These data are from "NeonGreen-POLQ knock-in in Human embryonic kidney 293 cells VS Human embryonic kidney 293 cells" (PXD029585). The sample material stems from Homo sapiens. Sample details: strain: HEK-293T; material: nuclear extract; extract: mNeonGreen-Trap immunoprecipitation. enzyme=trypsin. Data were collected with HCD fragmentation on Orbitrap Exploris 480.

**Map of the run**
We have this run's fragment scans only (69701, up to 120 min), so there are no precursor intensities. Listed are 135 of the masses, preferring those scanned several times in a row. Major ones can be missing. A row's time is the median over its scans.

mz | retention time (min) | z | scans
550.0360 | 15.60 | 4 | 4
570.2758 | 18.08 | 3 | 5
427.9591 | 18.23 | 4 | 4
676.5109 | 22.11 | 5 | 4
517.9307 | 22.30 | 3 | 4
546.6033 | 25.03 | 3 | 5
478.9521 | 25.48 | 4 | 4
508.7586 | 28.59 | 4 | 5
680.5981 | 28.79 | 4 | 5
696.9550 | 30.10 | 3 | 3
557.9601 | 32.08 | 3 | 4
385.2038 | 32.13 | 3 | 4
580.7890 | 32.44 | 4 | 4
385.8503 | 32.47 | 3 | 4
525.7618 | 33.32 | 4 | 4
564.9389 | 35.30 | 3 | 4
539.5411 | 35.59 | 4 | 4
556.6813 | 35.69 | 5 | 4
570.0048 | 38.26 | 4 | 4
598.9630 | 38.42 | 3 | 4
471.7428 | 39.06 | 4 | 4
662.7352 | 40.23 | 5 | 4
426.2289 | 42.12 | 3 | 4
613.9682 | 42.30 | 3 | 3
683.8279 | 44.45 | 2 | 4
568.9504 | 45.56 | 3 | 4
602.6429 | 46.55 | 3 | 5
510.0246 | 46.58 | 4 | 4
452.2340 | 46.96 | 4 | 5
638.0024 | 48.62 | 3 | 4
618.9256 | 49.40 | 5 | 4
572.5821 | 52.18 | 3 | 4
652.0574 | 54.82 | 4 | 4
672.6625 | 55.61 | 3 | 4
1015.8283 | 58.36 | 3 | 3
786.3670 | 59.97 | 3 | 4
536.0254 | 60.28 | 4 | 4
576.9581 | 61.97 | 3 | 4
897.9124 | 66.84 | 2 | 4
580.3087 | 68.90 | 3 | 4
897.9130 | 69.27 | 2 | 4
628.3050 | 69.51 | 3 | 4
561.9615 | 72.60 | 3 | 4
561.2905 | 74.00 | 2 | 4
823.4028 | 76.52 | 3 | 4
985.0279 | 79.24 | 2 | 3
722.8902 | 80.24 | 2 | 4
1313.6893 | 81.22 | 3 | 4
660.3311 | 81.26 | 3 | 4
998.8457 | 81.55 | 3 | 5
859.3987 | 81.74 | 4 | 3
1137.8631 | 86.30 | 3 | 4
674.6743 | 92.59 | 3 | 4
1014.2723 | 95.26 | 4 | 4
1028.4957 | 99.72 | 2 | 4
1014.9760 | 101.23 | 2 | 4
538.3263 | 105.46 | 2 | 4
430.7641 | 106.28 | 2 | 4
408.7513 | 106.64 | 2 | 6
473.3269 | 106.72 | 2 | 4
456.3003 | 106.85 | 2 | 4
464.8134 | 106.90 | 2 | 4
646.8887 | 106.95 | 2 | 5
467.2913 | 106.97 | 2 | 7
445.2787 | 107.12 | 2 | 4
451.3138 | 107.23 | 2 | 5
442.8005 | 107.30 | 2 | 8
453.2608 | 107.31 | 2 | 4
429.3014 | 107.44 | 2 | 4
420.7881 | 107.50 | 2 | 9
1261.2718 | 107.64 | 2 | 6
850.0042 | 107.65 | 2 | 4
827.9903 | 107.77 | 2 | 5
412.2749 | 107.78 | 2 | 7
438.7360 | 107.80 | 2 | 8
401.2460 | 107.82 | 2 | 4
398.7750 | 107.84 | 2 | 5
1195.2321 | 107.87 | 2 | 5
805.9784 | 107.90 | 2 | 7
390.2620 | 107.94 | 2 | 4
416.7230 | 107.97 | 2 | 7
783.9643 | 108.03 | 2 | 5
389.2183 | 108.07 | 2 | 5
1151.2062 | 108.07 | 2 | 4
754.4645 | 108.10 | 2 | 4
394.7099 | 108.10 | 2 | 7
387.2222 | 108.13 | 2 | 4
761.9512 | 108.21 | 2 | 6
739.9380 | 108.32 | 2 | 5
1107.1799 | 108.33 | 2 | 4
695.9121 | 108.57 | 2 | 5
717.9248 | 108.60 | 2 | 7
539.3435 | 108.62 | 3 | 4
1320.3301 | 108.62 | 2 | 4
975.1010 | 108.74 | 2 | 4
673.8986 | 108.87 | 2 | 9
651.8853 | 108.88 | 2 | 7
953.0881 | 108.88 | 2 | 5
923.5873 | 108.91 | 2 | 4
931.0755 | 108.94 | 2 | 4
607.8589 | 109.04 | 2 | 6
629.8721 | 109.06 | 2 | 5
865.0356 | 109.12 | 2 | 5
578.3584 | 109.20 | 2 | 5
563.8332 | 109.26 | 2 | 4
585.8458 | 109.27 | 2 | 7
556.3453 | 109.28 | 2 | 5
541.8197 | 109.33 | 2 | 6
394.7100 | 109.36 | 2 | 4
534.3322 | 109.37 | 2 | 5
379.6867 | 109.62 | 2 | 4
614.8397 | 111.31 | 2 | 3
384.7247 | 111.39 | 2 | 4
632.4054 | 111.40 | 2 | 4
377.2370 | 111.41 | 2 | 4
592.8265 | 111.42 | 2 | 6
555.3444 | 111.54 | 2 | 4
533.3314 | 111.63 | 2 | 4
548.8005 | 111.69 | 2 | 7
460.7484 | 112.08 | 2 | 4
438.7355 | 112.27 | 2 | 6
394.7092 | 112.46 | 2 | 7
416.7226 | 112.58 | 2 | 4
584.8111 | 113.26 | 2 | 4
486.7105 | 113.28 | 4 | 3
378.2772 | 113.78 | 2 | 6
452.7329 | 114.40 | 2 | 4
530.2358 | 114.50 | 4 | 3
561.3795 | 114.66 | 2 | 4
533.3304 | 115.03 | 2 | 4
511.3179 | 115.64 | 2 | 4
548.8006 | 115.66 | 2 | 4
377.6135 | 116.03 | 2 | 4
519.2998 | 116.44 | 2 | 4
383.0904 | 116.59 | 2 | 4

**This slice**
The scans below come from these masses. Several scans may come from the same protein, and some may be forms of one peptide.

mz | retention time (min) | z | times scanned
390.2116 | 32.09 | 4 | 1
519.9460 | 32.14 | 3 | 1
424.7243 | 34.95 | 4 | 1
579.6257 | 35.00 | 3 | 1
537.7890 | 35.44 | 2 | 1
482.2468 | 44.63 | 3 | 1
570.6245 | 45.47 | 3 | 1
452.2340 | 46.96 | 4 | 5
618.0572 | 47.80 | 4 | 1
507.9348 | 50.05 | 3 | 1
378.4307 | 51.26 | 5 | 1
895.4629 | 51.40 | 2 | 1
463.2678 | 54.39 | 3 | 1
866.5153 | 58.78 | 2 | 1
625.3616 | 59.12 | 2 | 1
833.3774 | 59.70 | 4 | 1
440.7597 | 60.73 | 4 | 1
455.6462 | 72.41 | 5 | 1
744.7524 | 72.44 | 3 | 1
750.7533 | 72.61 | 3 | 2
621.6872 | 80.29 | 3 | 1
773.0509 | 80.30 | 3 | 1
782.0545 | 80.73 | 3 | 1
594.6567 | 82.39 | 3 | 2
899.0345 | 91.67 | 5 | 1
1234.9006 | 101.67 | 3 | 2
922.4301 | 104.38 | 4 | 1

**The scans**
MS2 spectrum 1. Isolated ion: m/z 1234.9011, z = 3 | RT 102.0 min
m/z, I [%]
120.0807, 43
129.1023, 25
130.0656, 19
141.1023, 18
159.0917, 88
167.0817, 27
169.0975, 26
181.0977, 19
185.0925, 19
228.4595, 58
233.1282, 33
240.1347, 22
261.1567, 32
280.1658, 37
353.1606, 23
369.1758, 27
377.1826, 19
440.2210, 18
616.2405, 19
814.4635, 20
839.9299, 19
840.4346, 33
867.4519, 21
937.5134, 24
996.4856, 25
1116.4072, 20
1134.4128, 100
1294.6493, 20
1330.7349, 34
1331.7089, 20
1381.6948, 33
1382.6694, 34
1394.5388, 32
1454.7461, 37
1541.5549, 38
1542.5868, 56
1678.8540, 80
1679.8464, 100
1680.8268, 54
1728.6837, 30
ID: [+42.0106]-M[+15.9949]EESHFNSNPYFWPSIPTVSGQIENTMFINK (probable, 90%)
Source protein: Zinc finger protein 384 (ZNF384, Q8TF68)
What each peak is:
- y2, 261.1567
- y8, 996.4856
- y11, 1294.6493
- y12, 1381.6948
- y15, 1678.8540
- y15²⁺, 839.9299
- b9, 1134.4128
- b10²⁺, 616.2405
- b11, 1394.5388
- y1-H2O, 129.1023
- b9-H2O, 1116.4072
- imm(F), 120.0807
- imm(W), 159.0917
- y15²⁺ 13C, 840.4346
- y15 13C, 1679.8464

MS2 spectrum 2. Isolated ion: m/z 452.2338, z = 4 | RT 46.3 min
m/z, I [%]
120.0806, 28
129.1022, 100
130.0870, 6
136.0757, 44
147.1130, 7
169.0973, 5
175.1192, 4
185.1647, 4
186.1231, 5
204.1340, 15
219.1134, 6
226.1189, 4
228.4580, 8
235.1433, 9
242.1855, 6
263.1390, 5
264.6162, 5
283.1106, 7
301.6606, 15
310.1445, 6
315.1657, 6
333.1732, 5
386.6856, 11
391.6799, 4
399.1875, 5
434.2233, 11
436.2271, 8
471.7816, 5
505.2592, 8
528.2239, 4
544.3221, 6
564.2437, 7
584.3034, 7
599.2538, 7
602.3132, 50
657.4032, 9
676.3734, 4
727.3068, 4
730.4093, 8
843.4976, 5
ID: M[+15.9949]YFDKYVLKPATEGK (confident, 99%)
Source protein: ATPase family AAA domain-containing protein 3A (ATAD3A, Q9NVI7)
What each peak is:
- y1, 147.1130
- y2, 204.1340
- y3, 333.1732
- y4, 434.2233
- y5, 505.2592
- y6, 602.3132
- y6²⁺, 301.6606
- y7, 730.4093
- y8, 843.4976
- y9²⁺, 471.7816
- y1-H2O, 129.1022
- y1-NH3, 130.0870
- y2-H2O, 186.1231
- y3-H2O, 315.1657
- y6-H2O, 584.3034
- a2, 283.1106
- internal-PA, 169.0973
- internal-YV-CO, 235.1433
- internal-LK, 242.1855
- internal-YV, 263.1390
- internal-PATE, 399.1875
- imm(F), 120.0806
- imm(Y), 136.0757

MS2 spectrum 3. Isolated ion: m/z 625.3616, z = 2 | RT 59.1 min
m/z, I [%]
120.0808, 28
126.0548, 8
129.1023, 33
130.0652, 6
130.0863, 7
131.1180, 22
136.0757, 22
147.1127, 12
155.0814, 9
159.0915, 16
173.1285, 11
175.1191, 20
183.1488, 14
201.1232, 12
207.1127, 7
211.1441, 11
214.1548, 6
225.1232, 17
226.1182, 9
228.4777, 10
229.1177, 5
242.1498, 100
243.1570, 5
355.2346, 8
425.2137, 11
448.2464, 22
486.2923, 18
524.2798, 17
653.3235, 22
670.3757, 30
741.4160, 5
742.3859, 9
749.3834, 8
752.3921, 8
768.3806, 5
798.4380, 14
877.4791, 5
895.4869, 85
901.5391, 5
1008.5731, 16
ID: LQLPGAPSPLEK (confident, 99%)
Source protein: Proline-rich protein 14 (PRR14, Q9BWN1)
What each peak is:
- y1, 147.1127
- y4, 486.2923
- y6, 670.3757
- y7, 741.4160
- y8, 798.4380
- y9, 895.4869
- y9²⁺, 448.2464
- y10, 1008.5731
- b2, 242.1498
- b3, 355.2346
- y1-H2O, 129.1023
- y1-NH3, 130.0863
- y9-H2O, 877.4791
- b2-NH3, 225.1232
- a2, 214.1548
- internal-PG, 155.0814
- internal-LP-CO, 183.1488
- internal-LP, 211.1441
- internal-PGA, 226.1182

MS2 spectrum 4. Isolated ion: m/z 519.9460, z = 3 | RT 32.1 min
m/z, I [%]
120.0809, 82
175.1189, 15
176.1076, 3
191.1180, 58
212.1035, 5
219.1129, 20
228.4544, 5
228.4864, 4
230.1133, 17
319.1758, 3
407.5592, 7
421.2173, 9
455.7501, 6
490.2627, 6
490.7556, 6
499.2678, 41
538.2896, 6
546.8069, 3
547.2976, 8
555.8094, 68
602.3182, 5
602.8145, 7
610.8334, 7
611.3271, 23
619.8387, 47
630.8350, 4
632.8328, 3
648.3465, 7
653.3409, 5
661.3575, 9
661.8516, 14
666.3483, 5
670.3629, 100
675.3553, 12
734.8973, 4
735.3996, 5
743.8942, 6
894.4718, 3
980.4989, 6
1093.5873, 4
ID: AFTQLSNLQSHRR (confident, 99%)
Source protein: Zinc finger protein 384 (ZNF384, Q8TF68)
What each peak is:
- y1, 175.1189
- y7²⁺, 455.7501
- y8²⁺, 499.2678
- y9²⁺, 555.8094
- y10²⁺, 619.8387
- y11²⁺, 670.3629
- y12²⁺, 743.8942
- b2, 219.1129
- y4-NH3, 538.2896
- y5-NH3, 666.3483
- y8-NH3, 980.4989
- y8-H2O²⁺, 490.2627
- y8-NH3²⁺, 490.7556
- y9-NH3, 1093.5873
- y9-H2O²⁺, 546.8069
- y9-NH3²⁺, 547.2976
- y10-H2O²⁺, 610.8334
- y10-NH3²⁺, 611.3271
- y11-H2O²⁺, 661.3575
- y11-NH3²⁺, 661.8516
- y12-H2O²⁺, 734.8973
- a2, 191.1180
- internal-TQ-H2O, 212.1035
- internal-TQ, 230.1133
- imm(F), 120.0809
- y12-H2O²⁺ 13C, 735.3996

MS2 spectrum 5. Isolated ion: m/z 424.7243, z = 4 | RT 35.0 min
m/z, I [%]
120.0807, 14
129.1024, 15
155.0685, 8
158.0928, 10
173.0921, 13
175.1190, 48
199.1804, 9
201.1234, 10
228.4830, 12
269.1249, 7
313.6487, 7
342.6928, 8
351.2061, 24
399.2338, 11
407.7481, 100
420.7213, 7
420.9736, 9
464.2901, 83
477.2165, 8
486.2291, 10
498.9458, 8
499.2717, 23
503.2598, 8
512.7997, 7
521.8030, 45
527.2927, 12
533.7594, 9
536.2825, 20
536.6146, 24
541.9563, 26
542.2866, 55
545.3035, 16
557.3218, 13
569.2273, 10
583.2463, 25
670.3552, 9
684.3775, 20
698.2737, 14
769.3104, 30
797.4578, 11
ID: AEREN[-17.0265]ADIIREQIR (probable, 90%)
Source protein: ATPase family AAA domain-containing protein 3A (ATAD3A, Q9NVI7) (or a close relative)
What each peak is:
- y1, 175.1190
- y4, 545.3035
- y5²⁺, 351.2061
- y6²⁺, 407.7481
- y7²⁺, 464.2901
- y8²⁺, 521.8030
- y9²⁺, 557.3218
- y11²⁺, 670.3552
- y12³⁺, 499.2717
- y13³⁺, 542.2866
- b4, 486.2291
- b5, 583.2463
- b7, 769.3104
- y1-NH3, 158.0928
- y3-NH3, 399.2338
- y4-H2O, 527.2927
- y5-NH3, 684.3775
- y5-NH3²⁺, 342.6928
- y6-NH3, 797.4578
- y8-H2O²⁺, 512.7997
- a2, 173.0921

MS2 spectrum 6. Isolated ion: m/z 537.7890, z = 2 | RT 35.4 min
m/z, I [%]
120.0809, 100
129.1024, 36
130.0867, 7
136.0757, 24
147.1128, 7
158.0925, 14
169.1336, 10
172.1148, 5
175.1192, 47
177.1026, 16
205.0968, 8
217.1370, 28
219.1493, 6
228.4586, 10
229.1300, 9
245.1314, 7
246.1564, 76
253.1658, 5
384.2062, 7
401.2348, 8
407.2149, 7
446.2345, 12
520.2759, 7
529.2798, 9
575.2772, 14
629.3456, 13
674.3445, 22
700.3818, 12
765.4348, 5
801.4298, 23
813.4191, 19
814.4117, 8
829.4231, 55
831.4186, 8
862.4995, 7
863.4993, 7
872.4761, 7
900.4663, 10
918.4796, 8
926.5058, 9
ID: MLRVEAEAR (confident, 99%)
Source protein: ATPase family AAA domain-containing protein 3A (ATAD3A, Q9NVI7)
What each peak is:
- y1, 175.1192
- y2, 246.1564
- y4, 446.2345
- y5, 575.2772
- y6, 674.3445
- b2, 245.1314
- b3, 401.2348
- b5, 629.3456
- b6, 700.3818
- b7, 829.4231
- b8, 900.4663
- y1-NH3, 158.0925
- y2-NH3, 229.1300
- y7-NH3, 813.4191
- y7-NH3²⁺, 407.2149
- y8-NH3, 926.5058
- b3-NH3, 384.2062
- a2, 217.1370
- a7, 801.4298
- parent-NH3²⁺, 529.2798

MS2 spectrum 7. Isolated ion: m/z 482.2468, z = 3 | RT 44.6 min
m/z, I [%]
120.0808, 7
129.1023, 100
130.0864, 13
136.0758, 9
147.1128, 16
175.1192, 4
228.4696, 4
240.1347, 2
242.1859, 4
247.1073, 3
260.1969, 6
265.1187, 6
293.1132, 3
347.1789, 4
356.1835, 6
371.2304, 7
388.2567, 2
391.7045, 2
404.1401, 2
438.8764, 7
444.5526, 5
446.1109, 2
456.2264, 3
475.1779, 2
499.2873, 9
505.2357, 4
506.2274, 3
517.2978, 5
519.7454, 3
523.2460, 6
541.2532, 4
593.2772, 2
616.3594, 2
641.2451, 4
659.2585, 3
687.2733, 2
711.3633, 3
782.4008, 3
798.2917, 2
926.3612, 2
ID: LKEYEAAVEQLK with an aluminium ion in place of three protons (+23.958 Da); the site is not settled (probable, 90%)
Source protein: ATPase family AAA domain-containing protein 3A (ATAD3A, Q9NVI7) (or a close relative)
What each peak is:
- y1, 147.1128
- y2, 260.1969
- y3, 388.2567
- y4, 541.2532
- y6, 711.3633
- y6²⁺, 356.1835
- y7, 782.4008
- y7²⁺, 391.7045
- y8²⁺, 456.2264
- y11³⁺, 444.5526
- b2, 242.1859
- b3, 371.2304
- b10²⁺, 593.2772
- y1-H2O, 129.1023
- y1-NH3, 130.0864
- y4-H2O, 523.2460
- y6-H2O²⁺, 347.1789
- imm(Y), 136.0758

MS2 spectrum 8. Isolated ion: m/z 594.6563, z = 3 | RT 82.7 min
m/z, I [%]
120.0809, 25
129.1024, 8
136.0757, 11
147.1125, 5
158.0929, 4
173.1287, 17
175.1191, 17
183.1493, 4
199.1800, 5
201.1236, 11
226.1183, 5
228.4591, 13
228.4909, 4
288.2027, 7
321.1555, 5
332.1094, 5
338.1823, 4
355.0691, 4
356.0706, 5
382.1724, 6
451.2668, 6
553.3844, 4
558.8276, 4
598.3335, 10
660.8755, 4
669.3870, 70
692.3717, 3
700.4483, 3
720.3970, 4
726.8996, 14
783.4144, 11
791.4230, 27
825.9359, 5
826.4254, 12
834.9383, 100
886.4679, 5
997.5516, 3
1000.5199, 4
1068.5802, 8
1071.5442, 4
ID: ISEDLRATLNAFLYR (confident, 99%)
Source protein: ATPase family AAA domain-containing protein 3A (ATAD3A, Q9NVI7) (or a close relative)
What each peak is:
- y1, 175.1191
- y2, 338.1823
- y3, 451.2668
- y4, 598.3335
- y6, 783.4144
- y8, 997.5516
- y9, 1068.5802
- y11²⁺, 669.3870
- y12²⁺, 726.8996
- y13²⁺, 791.4230
- y14²⁺, 834.9383
- b2, 201.1236
- b8, 886.4679
- y1-NH3, 158.0929
- y2-NH3, 321.1555
- y11-NH3²⁺, 660.8755
- y14-H2O²⁺, 825.9359
- y14-NH3²⁺, 826.4254
- a2, 173.1287
- internal-SED, 332.1094
- imm(F), 120.0809
- imm(Y), 136.0757

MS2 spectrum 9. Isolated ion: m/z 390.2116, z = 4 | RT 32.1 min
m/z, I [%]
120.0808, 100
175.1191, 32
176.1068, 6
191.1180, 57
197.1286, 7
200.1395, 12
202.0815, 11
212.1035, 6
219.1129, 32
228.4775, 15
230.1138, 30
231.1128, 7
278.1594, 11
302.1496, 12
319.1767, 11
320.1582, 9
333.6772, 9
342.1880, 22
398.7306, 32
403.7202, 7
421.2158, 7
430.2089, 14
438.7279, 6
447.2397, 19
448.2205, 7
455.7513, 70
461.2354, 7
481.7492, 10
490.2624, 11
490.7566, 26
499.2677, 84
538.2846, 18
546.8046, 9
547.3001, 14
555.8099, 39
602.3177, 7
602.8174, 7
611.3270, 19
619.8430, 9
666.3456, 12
The same neutral mass as scan 4, in a different charge state and at about the same time. Shared peaks include scan 4's b2, y1, y7²⁺, y8²⁺, y9²⁺ and y10²⁺.
ID: AFTQLSNLQSHRR (confident, 99%)
Source protein: Zinc finger protein 384 (ZNF384, Q8TF68)
What each peak is:
- y1, 175.1191
- y4²⁺, 278.1594
- y5²⁺, 342.1880
- y6²⁺, 398.7306
- y7²⁺, 455.7513
- y8²⁺, 499.2677
- y9²⁺, 555.8099
- y10²⁺, 619.8430
- y11³⁺, 447.2397
- b2, 219.1129
- b3, 320.1582
- b4, 448.2205
- y4-NH3, 538.2846
- y5-NH3, 666.3456
- y5-NH3²⁺, 333.6772
- y8-H2O²⁺, 490.2624
- y8-NH3²⁺, 490.7566
- y9-H2O²⁺, 546.8046
- y9-NH3²⁺, 547.3001
- y10-NH3²⁺, 611.3270
- b3-H2O, 302.1496
- b4-H2O, 430.2089
- a2, 191.1180
- internal-SN, 202.0815
- internal-TQ-H2O, 212.1035
- internal-TQ, 230.1138
- imm(F), 120.0808

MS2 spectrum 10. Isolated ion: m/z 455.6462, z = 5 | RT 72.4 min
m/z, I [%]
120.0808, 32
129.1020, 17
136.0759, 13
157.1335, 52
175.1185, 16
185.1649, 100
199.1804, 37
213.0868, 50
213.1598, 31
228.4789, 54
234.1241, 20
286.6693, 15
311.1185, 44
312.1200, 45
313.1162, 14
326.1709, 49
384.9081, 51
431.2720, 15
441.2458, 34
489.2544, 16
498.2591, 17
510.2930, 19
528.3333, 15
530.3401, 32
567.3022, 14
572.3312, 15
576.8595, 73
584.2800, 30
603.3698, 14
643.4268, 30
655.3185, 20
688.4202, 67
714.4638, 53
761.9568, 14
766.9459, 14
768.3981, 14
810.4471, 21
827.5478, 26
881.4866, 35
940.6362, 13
ID: no reliable match

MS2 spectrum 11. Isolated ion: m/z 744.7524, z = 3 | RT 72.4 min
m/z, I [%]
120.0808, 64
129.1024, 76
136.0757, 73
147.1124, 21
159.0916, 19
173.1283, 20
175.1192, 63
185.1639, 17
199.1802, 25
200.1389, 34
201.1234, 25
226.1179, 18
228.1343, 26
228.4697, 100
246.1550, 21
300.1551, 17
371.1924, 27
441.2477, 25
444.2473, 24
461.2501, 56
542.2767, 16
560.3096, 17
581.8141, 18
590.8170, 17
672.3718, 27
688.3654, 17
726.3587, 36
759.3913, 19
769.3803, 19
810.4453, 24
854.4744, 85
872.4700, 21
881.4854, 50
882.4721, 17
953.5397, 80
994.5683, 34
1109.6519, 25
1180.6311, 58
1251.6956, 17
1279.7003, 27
ID: unknown

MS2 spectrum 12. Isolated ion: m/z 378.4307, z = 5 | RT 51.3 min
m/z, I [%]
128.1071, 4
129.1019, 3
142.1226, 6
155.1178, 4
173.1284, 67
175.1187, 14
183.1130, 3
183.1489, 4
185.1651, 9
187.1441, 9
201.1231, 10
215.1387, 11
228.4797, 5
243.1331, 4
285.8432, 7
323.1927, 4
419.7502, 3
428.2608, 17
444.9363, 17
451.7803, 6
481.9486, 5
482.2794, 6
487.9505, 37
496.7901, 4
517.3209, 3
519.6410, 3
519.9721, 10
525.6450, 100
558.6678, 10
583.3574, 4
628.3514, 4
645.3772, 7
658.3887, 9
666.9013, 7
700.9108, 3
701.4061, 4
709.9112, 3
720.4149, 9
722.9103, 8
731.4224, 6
ID: ITVLEALRHPIQVSRR (confident, 99%)
Source protein: ATPase family AAA domain-containing protein 3A (ATAD3A, Q9NVI7) (or a close relative)
What each peak is:
- y1, 175.1187
- y4, 517.3209
- y5, 645.3772
- y5²⁺, 323.1927
- y7²⁺, 428.2608
- y7³⁺, 285.8432
- y8²⁺, 496.7901
- y11²⁺, 666.9013
- y11³⁺, 444.9363
- y12²⁺, 731.4224
- y12³⁺, 487.9505
- y13³⁺, 525.6450
- y14³⁺, 558.6678
- b2, 215.1387
- b14³⁺, 519.9721
- y5-NH3, 628.3514
- y7-NH3²⁺, 419.7502
- y11-NH3²⁺, 658.3887
- y12-NH3²⁺, 722.9103
- a2, 187.1441
- internal-TV-CO, 173.1284
- internal-TV-H2O, 183.1130
- internal-TV, 201.1231
- internal-LE, 243.1331

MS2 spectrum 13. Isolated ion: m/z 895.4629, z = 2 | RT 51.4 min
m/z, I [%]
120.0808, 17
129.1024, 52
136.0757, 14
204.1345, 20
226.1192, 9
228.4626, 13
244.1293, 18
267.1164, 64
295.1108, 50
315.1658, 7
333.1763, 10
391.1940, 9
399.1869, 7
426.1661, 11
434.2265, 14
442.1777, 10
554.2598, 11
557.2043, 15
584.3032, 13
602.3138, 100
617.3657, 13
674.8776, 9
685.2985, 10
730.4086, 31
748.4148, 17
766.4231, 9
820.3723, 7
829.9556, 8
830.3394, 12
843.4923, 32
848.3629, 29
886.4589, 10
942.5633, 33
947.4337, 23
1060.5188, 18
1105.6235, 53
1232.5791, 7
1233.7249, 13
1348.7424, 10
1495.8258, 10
Against scan 2, this peptide measures about 15.99 Da lighter. Recurring here: scan 2's y2, y3, y4, y6, y7 and y8.
ID: MYFDKYVLKPATEGK (confident, 99%)
Source protein: ATPase family AAA domain-containing protein 3A (ATAD3A, Q9NVI7)
What each peak is:
- y2, 204.1345
- y3, 333.1763
- y4, 434.2265
- y6, 602.3138
- y7, 730.4086
- y8, 843.4923
- y9, 942.5633
- y10, 1105.6235
- y11, 1233.7249
- y11²⁺, 617.3657
- y12, 1348.7424
- y12²⁺, 674.8776
- y13, 1495.8258
- y13²⁺, 748.4148
- b2, 295.1108
- b3, 442.1777
- b4, 557.2043
- b5, 685.2985
- b6, 848.3629
- b7, 947.4337
- b8, 1060.5188
- y1-H2O, 129.1024
- y3-H2O, 315.1658
- y6-H2O, 584.3032
- a2, 267.1164
- a6, 820.3723
- parent-H2O²⁺, 886.4589
- internal-DK, 244.1293
- internal-PATE, 399.1869
- internal-YFD, 426.1661
- internal-YFDK, 554.2598
- imm(F), 120.0808
- imm(Y), 136.0757

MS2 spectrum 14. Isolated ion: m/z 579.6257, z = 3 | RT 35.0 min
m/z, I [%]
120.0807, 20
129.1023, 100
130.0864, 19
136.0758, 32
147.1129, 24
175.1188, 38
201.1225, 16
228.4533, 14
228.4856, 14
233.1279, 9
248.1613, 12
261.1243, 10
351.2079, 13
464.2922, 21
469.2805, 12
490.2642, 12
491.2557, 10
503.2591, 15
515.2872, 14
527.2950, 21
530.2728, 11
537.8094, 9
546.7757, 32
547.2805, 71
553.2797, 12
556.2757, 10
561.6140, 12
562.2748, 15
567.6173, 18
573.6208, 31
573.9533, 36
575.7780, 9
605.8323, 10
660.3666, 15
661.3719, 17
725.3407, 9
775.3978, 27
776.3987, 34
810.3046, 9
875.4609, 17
ID: AERENADIIREQIR with an aluminium ion in place of three protons (+23.958 Da); the site is not settled (possible, 40%) / none of these (possible, 60%)
Source protein: ATPase family AAA domain-containing protein 3A (ATAD3A, Q9NVI7) (or a close relative), if the peptide is right
What each peak is:
- y1, 175.1188
- y5²⁺, 351.2079
- y7²⁺, 464.2922
- b7, 810.3046
- b12²⁺, 725.3407
- y4-H2O, 527.2950
- y10-NH3²⁺, 605.8323
- parent-H2O³⁺, 573.6208
- parent-NH3³⁺, 573.9533

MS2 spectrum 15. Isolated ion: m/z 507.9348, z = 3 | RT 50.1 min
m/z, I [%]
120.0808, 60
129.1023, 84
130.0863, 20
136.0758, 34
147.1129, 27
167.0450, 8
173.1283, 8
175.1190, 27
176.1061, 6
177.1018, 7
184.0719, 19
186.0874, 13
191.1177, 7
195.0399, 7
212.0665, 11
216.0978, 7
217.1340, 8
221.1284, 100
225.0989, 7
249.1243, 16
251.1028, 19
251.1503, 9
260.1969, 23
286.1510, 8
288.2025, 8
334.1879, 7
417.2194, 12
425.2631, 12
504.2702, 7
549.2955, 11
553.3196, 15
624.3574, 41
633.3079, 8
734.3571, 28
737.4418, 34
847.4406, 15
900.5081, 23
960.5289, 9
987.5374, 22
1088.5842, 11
ID: TFANTSYLAQHLR (probable, 90%)
Source protein: Zinc finger protein 384 (ZNF384, Q8TF68)
What each peak is:
- y1, 175.1190
- y2, 288.2025
- y3, 425.2631
- y4, 553.3196
- y5, 624.3574
- y6, 737.4418
- y7, 900.5081
- y8, 987.5374
- y9, 1088.5842
- b2, 249.1243
- a2, 221.1284
- internal-AN, 186.0874
- internal-NT, 216.0978
- internal-SY, 251.1028
- internal-HL, 251.1503
- imm(F), 120.0808
- imm(Y), 136.0758
Another precursor seems to contribute: NNPVHLITEEDLK (3+), giving y1 147.1129, y2 260.1969, y4 504.2702, y5 633.3079, y6 734.3571, y7 847.4406, y8 960.5289

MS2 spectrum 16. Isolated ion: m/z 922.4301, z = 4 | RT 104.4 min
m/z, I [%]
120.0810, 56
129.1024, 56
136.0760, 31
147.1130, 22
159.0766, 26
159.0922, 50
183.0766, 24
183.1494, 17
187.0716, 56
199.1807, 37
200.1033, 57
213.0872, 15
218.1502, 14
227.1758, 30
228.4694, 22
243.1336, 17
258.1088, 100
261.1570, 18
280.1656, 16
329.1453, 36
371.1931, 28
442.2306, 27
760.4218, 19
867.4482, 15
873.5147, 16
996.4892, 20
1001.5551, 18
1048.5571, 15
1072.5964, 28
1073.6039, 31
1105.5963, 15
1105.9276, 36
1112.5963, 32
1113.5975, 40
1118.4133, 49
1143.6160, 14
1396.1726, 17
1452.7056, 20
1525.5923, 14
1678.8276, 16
Against scan 1, the neutral mass is about 15.99 Da lighter. Recurring here: scan 1's y2, y8 and y15. Moved by the same mass: scan 1's b9 to 1118.4133.
ID: [+42.0106]-MEESHFNSNPYFWPSIPTVSGQIENTMFINK (possible, 60%) / none of these (possible, 40%)
Source protein: Zinc finger protein 384 (ZNF384, Q8TF68), if the peptide is right
What each peak is:
- y1, 147.1130
- y2, 261.1570
- y7, 867.4482
- y8, 996.4892
- y15, 1678.8276
- b9, 1118.4133
- b12, 1525.5923
- y1-H2O, 129.1024
- internal-QIE, 371.1931
- internal-PTVSG, 442.2306
- imm(F), 120.0810
- imm(Y), 136.0760
- imm(W), 159.0922

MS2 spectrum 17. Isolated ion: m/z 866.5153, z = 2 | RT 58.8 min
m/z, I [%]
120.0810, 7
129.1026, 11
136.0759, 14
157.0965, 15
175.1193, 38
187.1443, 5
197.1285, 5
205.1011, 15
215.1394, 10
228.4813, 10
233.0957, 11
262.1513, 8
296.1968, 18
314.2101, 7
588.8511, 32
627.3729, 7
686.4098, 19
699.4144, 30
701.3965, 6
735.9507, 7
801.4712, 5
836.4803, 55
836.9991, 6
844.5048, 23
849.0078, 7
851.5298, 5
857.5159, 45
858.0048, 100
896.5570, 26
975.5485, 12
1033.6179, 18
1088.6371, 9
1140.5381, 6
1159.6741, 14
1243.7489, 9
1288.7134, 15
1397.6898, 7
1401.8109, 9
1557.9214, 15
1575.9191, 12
Relative to scan 12, this peptide measures about 156.10 Da lighter. Shared peaks include that scan's b2 and y1. Moved by the same mass, divided by the ion's charge: scan 12's y11²⁺ to 588.8511 (y10²⁺ here).
ID: ITVLEALRHPIQVSR (confident, 99%)
Source protein: ATPase family AAA domain-containing protein 3A (ATAD3A, Q9NVI7) (or a close relative)
What each peak is:
- y1, 175.1193
- y2, 262.1513
- y6, 699.4144
- y7, 836.4803
- y10²⁺, 588.8511
- b2, 215.1394
- b3, 314.2101
- b6, 627.3729
- b8, 896.5570
- b9, 1033.6179
- b11, 1243.7489
- b12²⁺, 686.4098
- b13²⁺, 735.9507
- b14, 1557.9214
- y8-NH3, 975.5485
- y9-NH3, 1088.6371
- y10-NH3, 1159.6741
- y11-NH3, 1288.7134
- y12-NH3, 1401.8109
- y12-NH3²⁺, 701.3965
- b2-H2O, 197.1285
- b3-H2O, 296.1968
- a2, 187.1443
- parent-H2O²⁺, 857.5159
- parent-NH3²⁺, 858.0048

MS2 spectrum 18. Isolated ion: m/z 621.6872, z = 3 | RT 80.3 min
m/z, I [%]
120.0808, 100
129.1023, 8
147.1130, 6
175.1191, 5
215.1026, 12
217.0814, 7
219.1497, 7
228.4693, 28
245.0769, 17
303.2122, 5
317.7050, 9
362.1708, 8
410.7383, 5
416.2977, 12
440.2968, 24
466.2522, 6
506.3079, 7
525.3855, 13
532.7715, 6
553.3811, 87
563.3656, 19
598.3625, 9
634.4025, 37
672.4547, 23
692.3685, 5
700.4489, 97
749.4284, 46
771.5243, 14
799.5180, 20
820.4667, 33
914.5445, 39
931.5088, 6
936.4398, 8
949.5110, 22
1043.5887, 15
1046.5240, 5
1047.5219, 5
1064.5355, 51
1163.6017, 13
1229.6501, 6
ID: RGLLLFVDEADAFLRK (confident, 99%)
Source protein: ATPase family AAA domain-containing protein 3A (ATAD3A, Q9NVI7) (or a close relative)
What each peak is:
- y1, 147.1130
- y2, 303.2122
- y3, 416.2977
- y4, 563.3656
- y5, 634.4025
- y5²⁺, 317.7050
- y6, 749.4284
- y7, 820.4667
- y7²⁺, 410.7383
- y8, 949.5110
- y9, 1064.5355
- y9²⁺, 532.7715
- y10, 1163.6017
- b4, 440.2968
- b5, 553.3811
- b6, 700.4489
- b7, 799.5180
- b8, 914.5445
- b9, 1043.5887
- b11, 1229.6501
- y1-H2O, 129.1023
- y8-H2O²⁺, 466.2522
- y9-H2O, 1046.5240
- a5, 525.3855
- a6, 672.4547
- a7, 771.5243
- internal-VD, 215.1026
- internal-DE-CO, 217.0814
- internal-DE, 245.0769
- internal-FVD, 362.1708
- imm(F), 120.0808
- y9-H2O 13C, 1047.5219

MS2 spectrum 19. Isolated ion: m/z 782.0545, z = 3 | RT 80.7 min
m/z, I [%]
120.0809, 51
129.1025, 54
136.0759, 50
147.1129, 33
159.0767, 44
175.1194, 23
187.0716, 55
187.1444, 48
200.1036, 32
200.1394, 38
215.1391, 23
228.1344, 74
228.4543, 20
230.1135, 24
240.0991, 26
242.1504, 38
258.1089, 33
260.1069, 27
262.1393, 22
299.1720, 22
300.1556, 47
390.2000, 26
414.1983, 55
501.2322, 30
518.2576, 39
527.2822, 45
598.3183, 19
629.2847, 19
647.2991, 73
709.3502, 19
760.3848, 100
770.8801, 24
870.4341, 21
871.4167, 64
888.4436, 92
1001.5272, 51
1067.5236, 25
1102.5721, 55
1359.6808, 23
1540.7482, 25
ID: DALNLAQMQEQTLQLEQQS[+27.9949]K (probable, 90%)
Source protein: ATPase family AAA domain-containing protein 3A (ATAD3A, Q9NVI7) (or a close relative)
What each peak is:
- y1, 147.1129
- y2, 262.1393
- y3, 390.2000
- y4, 518.2576
- y5, 647.2991
- y6, 760.3848
- y7, 888.4436
- y8, 1001.5272
- y9, 1102.5721
- y11, 1359.6808
- b2, 187.0716
- b3, 300.1556
- b4, 414.1983
- b5, 527.2822
- b6, 598.3183
- y1-H2O, 129.1025
- y4-NH3, 501.2322
- y5-H2O, 629.2847
- y7-H2O, 870.4341
- y7-NH3, 871.4167
- b7-NH3, 709.3502
- a2, 159.0767
- internal-TL-CO, 187.1444
- internal-AQ, 200.1036
- internal-LN-CO, 200.1394
- internal-TL, 215.1391
- internal-LN, 228.1344
- internal-QT, 230.1135
- internal-QE-H2O, 240.0991
- internal-LQ, 242.1504
- internal-QE, 258.1089
- internal-QM, 260.1069
- internal-ALN, 299.1720

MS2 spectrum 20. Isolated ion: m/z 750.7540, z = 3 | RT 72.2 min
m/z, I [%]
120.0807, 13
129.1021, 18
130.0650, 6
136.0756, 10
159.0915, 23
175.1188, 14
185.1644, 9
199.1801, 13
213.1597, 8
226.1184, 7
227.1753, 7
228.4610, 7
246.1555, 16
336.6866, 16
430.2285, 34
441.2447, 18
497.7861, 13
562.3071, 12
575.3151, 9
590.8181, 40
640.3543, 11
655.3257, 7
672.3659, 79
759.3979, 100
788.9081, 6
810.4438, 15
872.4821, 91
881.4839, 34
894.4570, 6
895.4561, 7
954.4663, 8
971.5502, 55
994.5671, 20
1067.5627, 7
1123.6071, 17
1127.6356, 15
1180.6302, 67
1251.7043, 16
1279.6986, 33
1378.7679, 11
ID: LLSRPQDALEGVVLSPSLEAR (confident, 99%)
Source protein: ATPase family AAA domain-containing protein 3A (ATAD3A, Q9NVI7)
What each peak is:
- y1, 175.1188
- y2, 246.1555
- y5, 575.3151
- y6, 672.3659
- y6²⁺, 336.6866
- y7, 759.3979
- y8, 872.4821
- y9, 971.5502
- y11, 1127.6356
- b2, 227.1753
- b7, 810.4438
- b8, 881.4839
- b8²⁺, 441.2447
- b9, 994.5671
- b9²⁺, 497.7861
- b10, 1123.6071
- b10²⁺, 562.3071
- b11, 1180.6302
- b11²⁺, 590.8181
- b12, 1279.6986
- b12²⁺, 640.3543
- b13, 1378.7679
- a2, 199.1801
- a12, 1251.7043
- internal-VL-CO, 185.1644
- internal-VL, 213.1597
- internal-PQ, 226.1184

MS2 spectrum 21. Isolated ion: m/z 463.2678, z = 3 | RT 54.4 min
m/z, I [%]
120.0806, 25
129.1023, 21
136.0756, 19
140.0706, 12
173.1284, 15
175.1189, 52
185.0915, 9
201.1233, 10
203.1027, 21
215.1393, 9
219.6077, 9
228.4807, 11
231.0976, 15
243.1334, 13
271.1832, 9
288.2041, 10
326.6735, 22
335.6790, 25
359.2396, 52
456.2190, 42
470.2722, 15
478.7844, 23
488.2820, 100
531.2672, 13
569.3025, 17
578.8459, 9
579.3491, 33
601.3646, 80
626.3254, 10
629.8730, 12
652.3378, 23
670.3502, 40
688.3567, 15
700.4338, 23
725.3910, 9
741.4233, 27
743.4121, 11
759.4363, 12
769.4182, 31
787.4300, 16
ID: ETSRITVLEALR (confident, 99%)
Source protein: ATPase family AAA domain-containing protein 3A (ATAD3A, Q9NVI7) (or a close relative)
What each peak is:
- y1, 175.1189
- y2, 288.2041
- y3, 359.2396
- y4, 488.2820
- y5, 601.3646
- y6, 700.4338
- y10²⁺, 579.3491
- y11²⁺, 629.8730
- b2, 231.0976
- b6, 688.3567
- b7, 787.4300
- y4-H2O, 470.2722
- b4-H2O, 456.2190
- b5-H2O, 569.3025
- b6-H2O, 670.3502
- b6-H2O²⁺, 335.6790
- b7-H2O, 769.4182
- a2, 203.1027
- a7, 759.4363
- internal-TV-CO, 173.1284
- internal-TV, 201.1233
- internal-IT, 215.1393
- internal-LE, 243.1334

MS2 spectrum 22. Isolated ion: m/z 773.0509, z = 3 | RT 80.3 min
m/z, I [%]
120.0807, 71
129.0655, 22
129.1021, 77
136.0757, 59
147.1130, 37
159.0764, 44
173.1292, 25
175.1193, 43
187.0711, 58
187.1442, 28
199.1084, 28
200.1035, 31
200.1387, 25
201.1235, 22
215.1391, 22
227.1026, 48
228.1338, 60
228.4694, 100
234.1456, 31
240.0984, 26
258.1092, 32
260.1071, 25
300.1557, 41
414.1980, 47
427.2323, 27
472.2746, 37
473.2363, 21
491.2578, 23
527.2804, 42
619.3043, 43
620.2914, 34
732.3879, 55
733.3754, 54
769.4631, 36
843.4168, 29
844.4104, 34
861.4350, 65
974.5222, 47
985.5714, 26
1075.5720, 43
ID: DALNLAQMQEQTLQLEQQ[+0.9840]SK (unlikely, 35%) / DALNLAQMQEQTLQLEQ[+0.9840]QSK (unlikely, 35%) / DALNLAQMQEQTLQ[+0.9840]LEQQSK (unlikely, 30%)
The doubt is over which residue is modified.
Source protein: ATPase family AAA domain-containing protein 3A (ATAD3A, Q9NVI7) (or a close relative)
What each peak is, taking the likeliest candidate:
- y1, 147.1130
- y2, 234.1456
- y5, 620.2914
- y6, 733.3754
- y7, 861.4350
- y8, 974.5222
- y9, 1075.5720
- b2, 187.0711
- b3, 300.1557
- b4, 414.1980
- b5, 527.2804
- y1-H2O, 129.1021
- y4-H2O, 473.2363
- y7-H2O, 843.4168
- y7-NH3, 844.4104
- a2, 159.0764
- internal-NLAQ, 427.2323

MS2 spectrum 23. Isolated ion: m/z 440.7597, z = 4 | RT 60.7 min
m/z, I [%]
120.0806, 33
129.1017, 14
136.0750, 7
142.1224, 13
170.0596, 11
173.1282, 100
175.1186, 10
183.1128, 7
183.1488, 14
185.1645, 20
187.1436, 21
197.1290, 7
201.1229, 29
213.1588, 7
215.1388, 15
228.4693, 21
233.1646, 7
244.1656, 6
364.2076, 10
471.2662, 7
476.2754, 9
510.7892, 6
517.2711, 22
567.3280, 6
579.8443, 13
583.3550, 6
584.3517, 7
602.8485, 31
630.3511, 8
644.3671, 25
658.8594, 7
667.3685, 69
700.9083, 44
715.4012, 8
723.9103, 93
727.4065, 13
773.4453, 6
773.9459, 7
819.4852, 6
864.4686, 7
Against scan 17, this peptide measures about 27.99 Da heavier. The peaks in common include scan 17's b2 and y1. Shifted by that mass, divided by the ion's charge: that scan's y6 to 727.4065, y7 to 864.4686, y10²⁺ to 602.8485.
ID: ITVLEALRHPIQVS[+27.9949]R (probable, 85%) / none of these (unlikely, 15%)
Source protein: ATPase family AAA domain-containing protein 3A (ATAD3A, Q9NVI7) (or a close relative)
What each peak is:
- y1, 175.1186
- y4, 517.2711
- y5, 630.3511
- y6, 727.4065
- y6²⁺, 364.2076
- y7, 864.4686
- y8²⁺, 510.7892
- y9²⁺, 567.3280
- y10²⁺, 602.8485
- y11²⁺, 667.3685
- y12²⁺, 723.9103
- y13²⁺, 773.4453
- b2, 215.1388
- y11-NH3²⁺, 658.8594
- y12-NH3²⁺, 715.4012
- b2-H2O, 197.1290
- a2, 187.1436
- internal-TV-CO, 173.1282
- internal-TV-H2O, 183.1128
- internal-VL-CO, 185.1645
- internal-TV, 201.1229
- internal-VL, 213.1588
- y13²⁺ 13C, 773.9459

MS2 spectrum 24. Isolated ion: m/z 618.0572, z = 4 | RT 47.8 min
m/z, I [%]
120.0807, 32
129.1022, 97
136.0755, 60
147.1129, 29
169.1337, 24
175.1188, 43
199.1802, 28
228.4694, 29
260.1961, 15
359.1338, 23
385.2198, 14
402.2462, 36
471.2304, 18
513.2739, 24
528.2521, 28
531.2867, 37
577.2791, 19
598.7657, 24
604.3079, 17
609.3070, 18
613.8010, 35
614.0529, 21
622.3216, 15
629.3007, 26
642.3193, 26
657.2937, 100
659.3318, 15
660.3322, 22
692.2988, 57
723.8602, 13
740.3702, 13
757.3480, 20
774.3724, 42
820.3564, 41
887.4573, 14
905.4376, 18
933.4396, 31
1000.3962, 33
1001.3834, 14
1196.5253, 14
ID: unidentified

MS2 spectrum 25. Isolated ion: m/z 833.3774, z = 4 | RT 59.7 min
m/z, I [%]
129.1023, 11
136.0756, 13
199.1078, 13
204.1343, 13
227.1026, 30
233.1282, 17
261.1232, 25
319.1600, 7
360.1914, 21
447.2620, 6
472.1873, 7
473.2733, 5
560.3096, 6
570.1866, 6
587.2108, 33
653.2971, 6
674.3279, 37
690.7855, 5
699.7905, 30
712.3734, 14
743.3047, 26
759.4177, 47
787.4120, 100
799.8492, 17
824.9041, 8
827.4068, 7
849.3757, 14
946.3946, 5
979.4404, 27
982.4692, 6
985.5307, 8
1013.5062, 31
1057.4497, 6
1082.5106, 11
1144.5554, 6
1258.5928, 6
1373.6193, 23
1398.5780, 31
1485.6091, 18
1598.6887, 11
ID: RMLESGLPEMNDPYVLSPEDDDDHQKDGK (confident, 99%)
Source protein: Zinc finger protein 384 (ZNF384, Q8TF68)
What each peak is:
- y2, 204.1343
- y3, 319.1600
- y6, 712.3734
- y7, 827.4068
- y9, 1057.4497
- y12, 1398.5780
- y12²⁺, 699.7905
- y13, 1485.6091
- y13²⁺, 743.3047
- y14, 1598.6887
- y14²⁺, 799.8492
- y15²⁺, 849.3757
- y17²⁺, 979.4404
- y17³⁺, 653.2971
- b6, 674.3279
- b7, 787.4120
- b9, 1013.5062
- b10, 1144.5554
- b11, 1258.5928
- b12, 1373.6193
- y1-H2O, 129.1023
- y12-H2O²⁺, 690.7855
- a7, 759.4177
- internal-PE-CO, 199.1078
- internal-PE, 227.1026
- internal-PY-CO, 233.1282
- internal-PY, 261.1232
- internal-PYV, 360.1914
- internal-PEMN, 472.1873
- internal-PYVL, 473.2733
- internal-PYVLS, 560.3096
- internal-PEMND, 587.2108
- imm(Y), 136.0756

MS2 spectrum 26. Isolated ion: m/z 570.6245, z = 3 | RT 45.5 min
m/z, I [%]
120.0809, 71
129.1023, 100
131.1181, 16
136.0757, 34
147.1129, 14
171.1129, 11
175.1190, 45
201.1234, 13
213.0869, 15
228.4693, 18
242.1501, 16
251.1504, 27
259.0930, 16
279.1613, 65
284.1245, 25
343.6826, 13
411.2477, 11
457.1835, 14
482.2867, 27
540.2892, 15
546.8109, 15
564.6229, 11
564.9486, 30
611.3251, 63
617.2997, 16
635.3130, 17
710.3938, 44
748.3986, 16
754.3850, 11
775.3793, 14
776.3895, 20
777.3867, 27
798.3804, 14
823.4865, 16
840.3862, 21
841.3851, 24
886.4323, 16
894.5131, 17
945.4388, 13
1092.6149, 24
ID: RTFETIFEEPRER (confident, 99%)
Source protein: Proline-rich protein 14 (PRR14, Q9BWN1)
What each peak is:
- y1, 175.1190
- y4²⁺, 279.1613
- y5²⁺, 343.6826
- y12²⁺, 777.3867
- b5, 635.3130
- b6, 748.3986
- y4-NH3, 540.2892
- y6-NH3, 798.3804
- y7-NH3, 945.4388
- b5-H2O, 617.2997
- parent-H2O³⁺, 564.6229
- parent-NH3³⁺, 564.9486
- imm(F), 120.0809
Another precursor seems to contribute: MKEEVPTALVEAHVR (3+), giving y3 411.2477, y4 482.2867, y5 611.3251, y6 710.3938, b8 886.4323, y8 894.5131, y10 1092.6149

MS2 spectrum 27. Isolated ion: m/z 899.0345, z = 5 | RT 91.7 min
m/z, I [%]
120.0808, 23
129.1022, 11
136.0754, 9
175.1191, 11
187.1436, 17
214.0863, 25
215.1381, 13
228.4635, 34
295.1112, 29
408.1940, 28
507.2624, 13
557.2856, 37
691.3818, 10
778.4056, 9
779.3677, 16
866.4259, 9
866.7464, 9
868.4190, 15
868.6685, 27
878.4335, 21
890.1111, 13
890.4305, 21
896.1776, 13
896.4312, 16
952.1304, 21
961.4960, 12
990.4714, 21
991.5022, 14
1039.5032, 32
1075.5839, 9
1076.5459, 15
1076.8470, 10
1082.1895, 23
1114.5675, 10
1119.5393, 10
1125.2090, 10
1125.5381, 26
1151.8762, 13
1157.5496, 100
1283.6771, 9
ID: FM[+15.9949]LVLASNQPEQFDWAINDRINEMVHFDLPGQEERER as its M+1 isotope (probable, 85%) / none of these (unlikely, 15%)
Source protein: ATPase family AAA domain-containing protein 3A (ATAD3A, Q9NVI7)
What each peak is:
- y1, 175.1191
- y9²⁺, 557.2856
- y21³⁺, 866.4259
- y22³⁺, 890.1111
- y23³⁺, 952.1304
- y24³⁺, 990.4714
- y25³⁺, 1039.5032
- y26³⁺, 1082.1895
- y27³⁺, 1125.2090
- y28³⁺, 1157.5496
- b2, 295.1112
- b3, 408.1940
- b4, 507.2624
- b6, 691.3818
- b7, 778.4056
- y18-NH3²⁺, 1119.5393
- imm(F), 120.0808
- y27³⁺ 13C, 1125.5381

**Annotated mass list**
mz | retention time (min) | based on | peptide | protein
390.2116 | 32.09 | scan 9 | AFTQLSNLQSHRR | ZNF384
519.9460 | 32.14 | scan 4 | AFTQLSNLQSHRR | ZNF384
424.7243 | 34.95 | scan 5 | AEREN[-17.0265]ADIIREQIR | ATAD3A (or a close relative)
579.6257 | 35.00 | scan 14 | AERENADIIREQIR + an aluminium ion in place of three protons (+23.958 Da) (site open) (only a guess) | ATAD3A (or a close relative), if the peptide is right
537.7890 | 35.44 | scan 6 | MLRVEAEAR | ATAD3A
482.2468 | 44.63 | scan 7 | LKEYEAAVEQLK with an aluminium ion in place of three protons (+23.958 Da); the site is not settled | ATAD3A (or a close relative)
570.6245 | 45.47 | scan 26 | RTFETIFEEPRER | PRR14
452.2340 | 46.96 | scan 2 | M[+15.9949]YFDKYVLKPATEGK | ATAD3A
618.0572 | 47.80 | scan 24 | unlabelled | -
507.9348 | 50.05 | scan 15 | TFANTSYLAQHLR | ZNF384
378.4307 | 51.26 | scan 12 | ITVLEALRHPIQVSRR | ATAD3A (or a close relative)
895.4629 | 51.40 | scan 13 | MYFDKYVLKPATEGK | ATAD3A
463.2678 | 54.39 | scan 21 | ETSRITVLEALR | ATAD3A (or a close relative)
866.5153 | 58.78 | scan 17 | ITVLEALRHPIQVSR | ATAD3A (or a close relative)
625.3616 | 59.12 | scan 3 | LQLPGAPSPLEK | PRR14
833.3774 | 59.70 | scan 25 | RMLESGLPEMNDPYVLSPEDDDDHQKDGK | ZNF384
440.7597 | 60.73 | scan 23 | ITVLEALRHPIQVS[+27.9949]R | ATAD3A (or a close relative)
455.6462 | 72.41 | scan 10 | unlabelled | -
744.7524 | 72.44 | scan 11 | unlabelled | -
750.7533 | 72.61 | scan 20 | LLSRPQDALEGVVLSPSLEAR | ATAD3A
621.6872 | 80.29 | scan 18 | RGLLLFVDEADAFLRK | ATAD3A (or a close relative)
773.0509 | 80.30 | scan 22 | DALNLAQMQEQTLQLEQQ[+0.9840]SK (site uncertain) | ATAD3A (or a close relative)
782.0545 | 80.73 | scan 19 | DALNLAQMQEQTLQLEQQS[+27.9949]K | ATAD3A (or a close relative)
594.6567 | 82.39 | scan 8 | ISEDLRATLNAFLYR | ATAD3A (or a close relative)
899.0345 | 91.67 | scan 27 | FM[+15.9949]LVLASNQPEQFDWAINDRINEMVHFDLPGQEERER as its M+1 isotope | ATAD3A
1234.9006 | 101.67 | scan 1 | [+42.0106]-M[+15.9949]EESHFNSNPYFWPSIPTVSGQIENTMFINK | ZNF384
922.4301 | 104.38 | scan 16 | [+42.0106]-MEESHFNSNPYFWPSIPTVSGQIENTMFINK (uncertain) | ZNF384, if the peptide is right

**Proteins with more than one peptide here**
- Scans 1, 4, 9, 15 and 25: 4 peptides of Zinc finger protein 384 (ZNF384, Q8TF68). These scans cover residues 1-31, 198-226, 325-337 and 383-395 of its 577 residues. Scan 16 may belong here too.
- Scans 2, 5, 6, 7, 8, 12, 13, 17, 18, 19, 20, 21, 22, 23 and 27: 12 peptides of ATPase family AAA domain-containing protein 3A (ATAD3A, Q9NVI7). These scans cover residues 73-104, 186-194, 199-212, 287-327, 404-419, 425-439, 447-483 and 487-501 of its 586 residues. 8 of the peptides could also come from a close relative. Scan 14 may belong here too.
- Scans 3 and 26: 2 peptides of Proline-rich protein 14 (PRR14, Q9BWN1). These scans cover residues 35-46 and 493-505 of its 585 residues.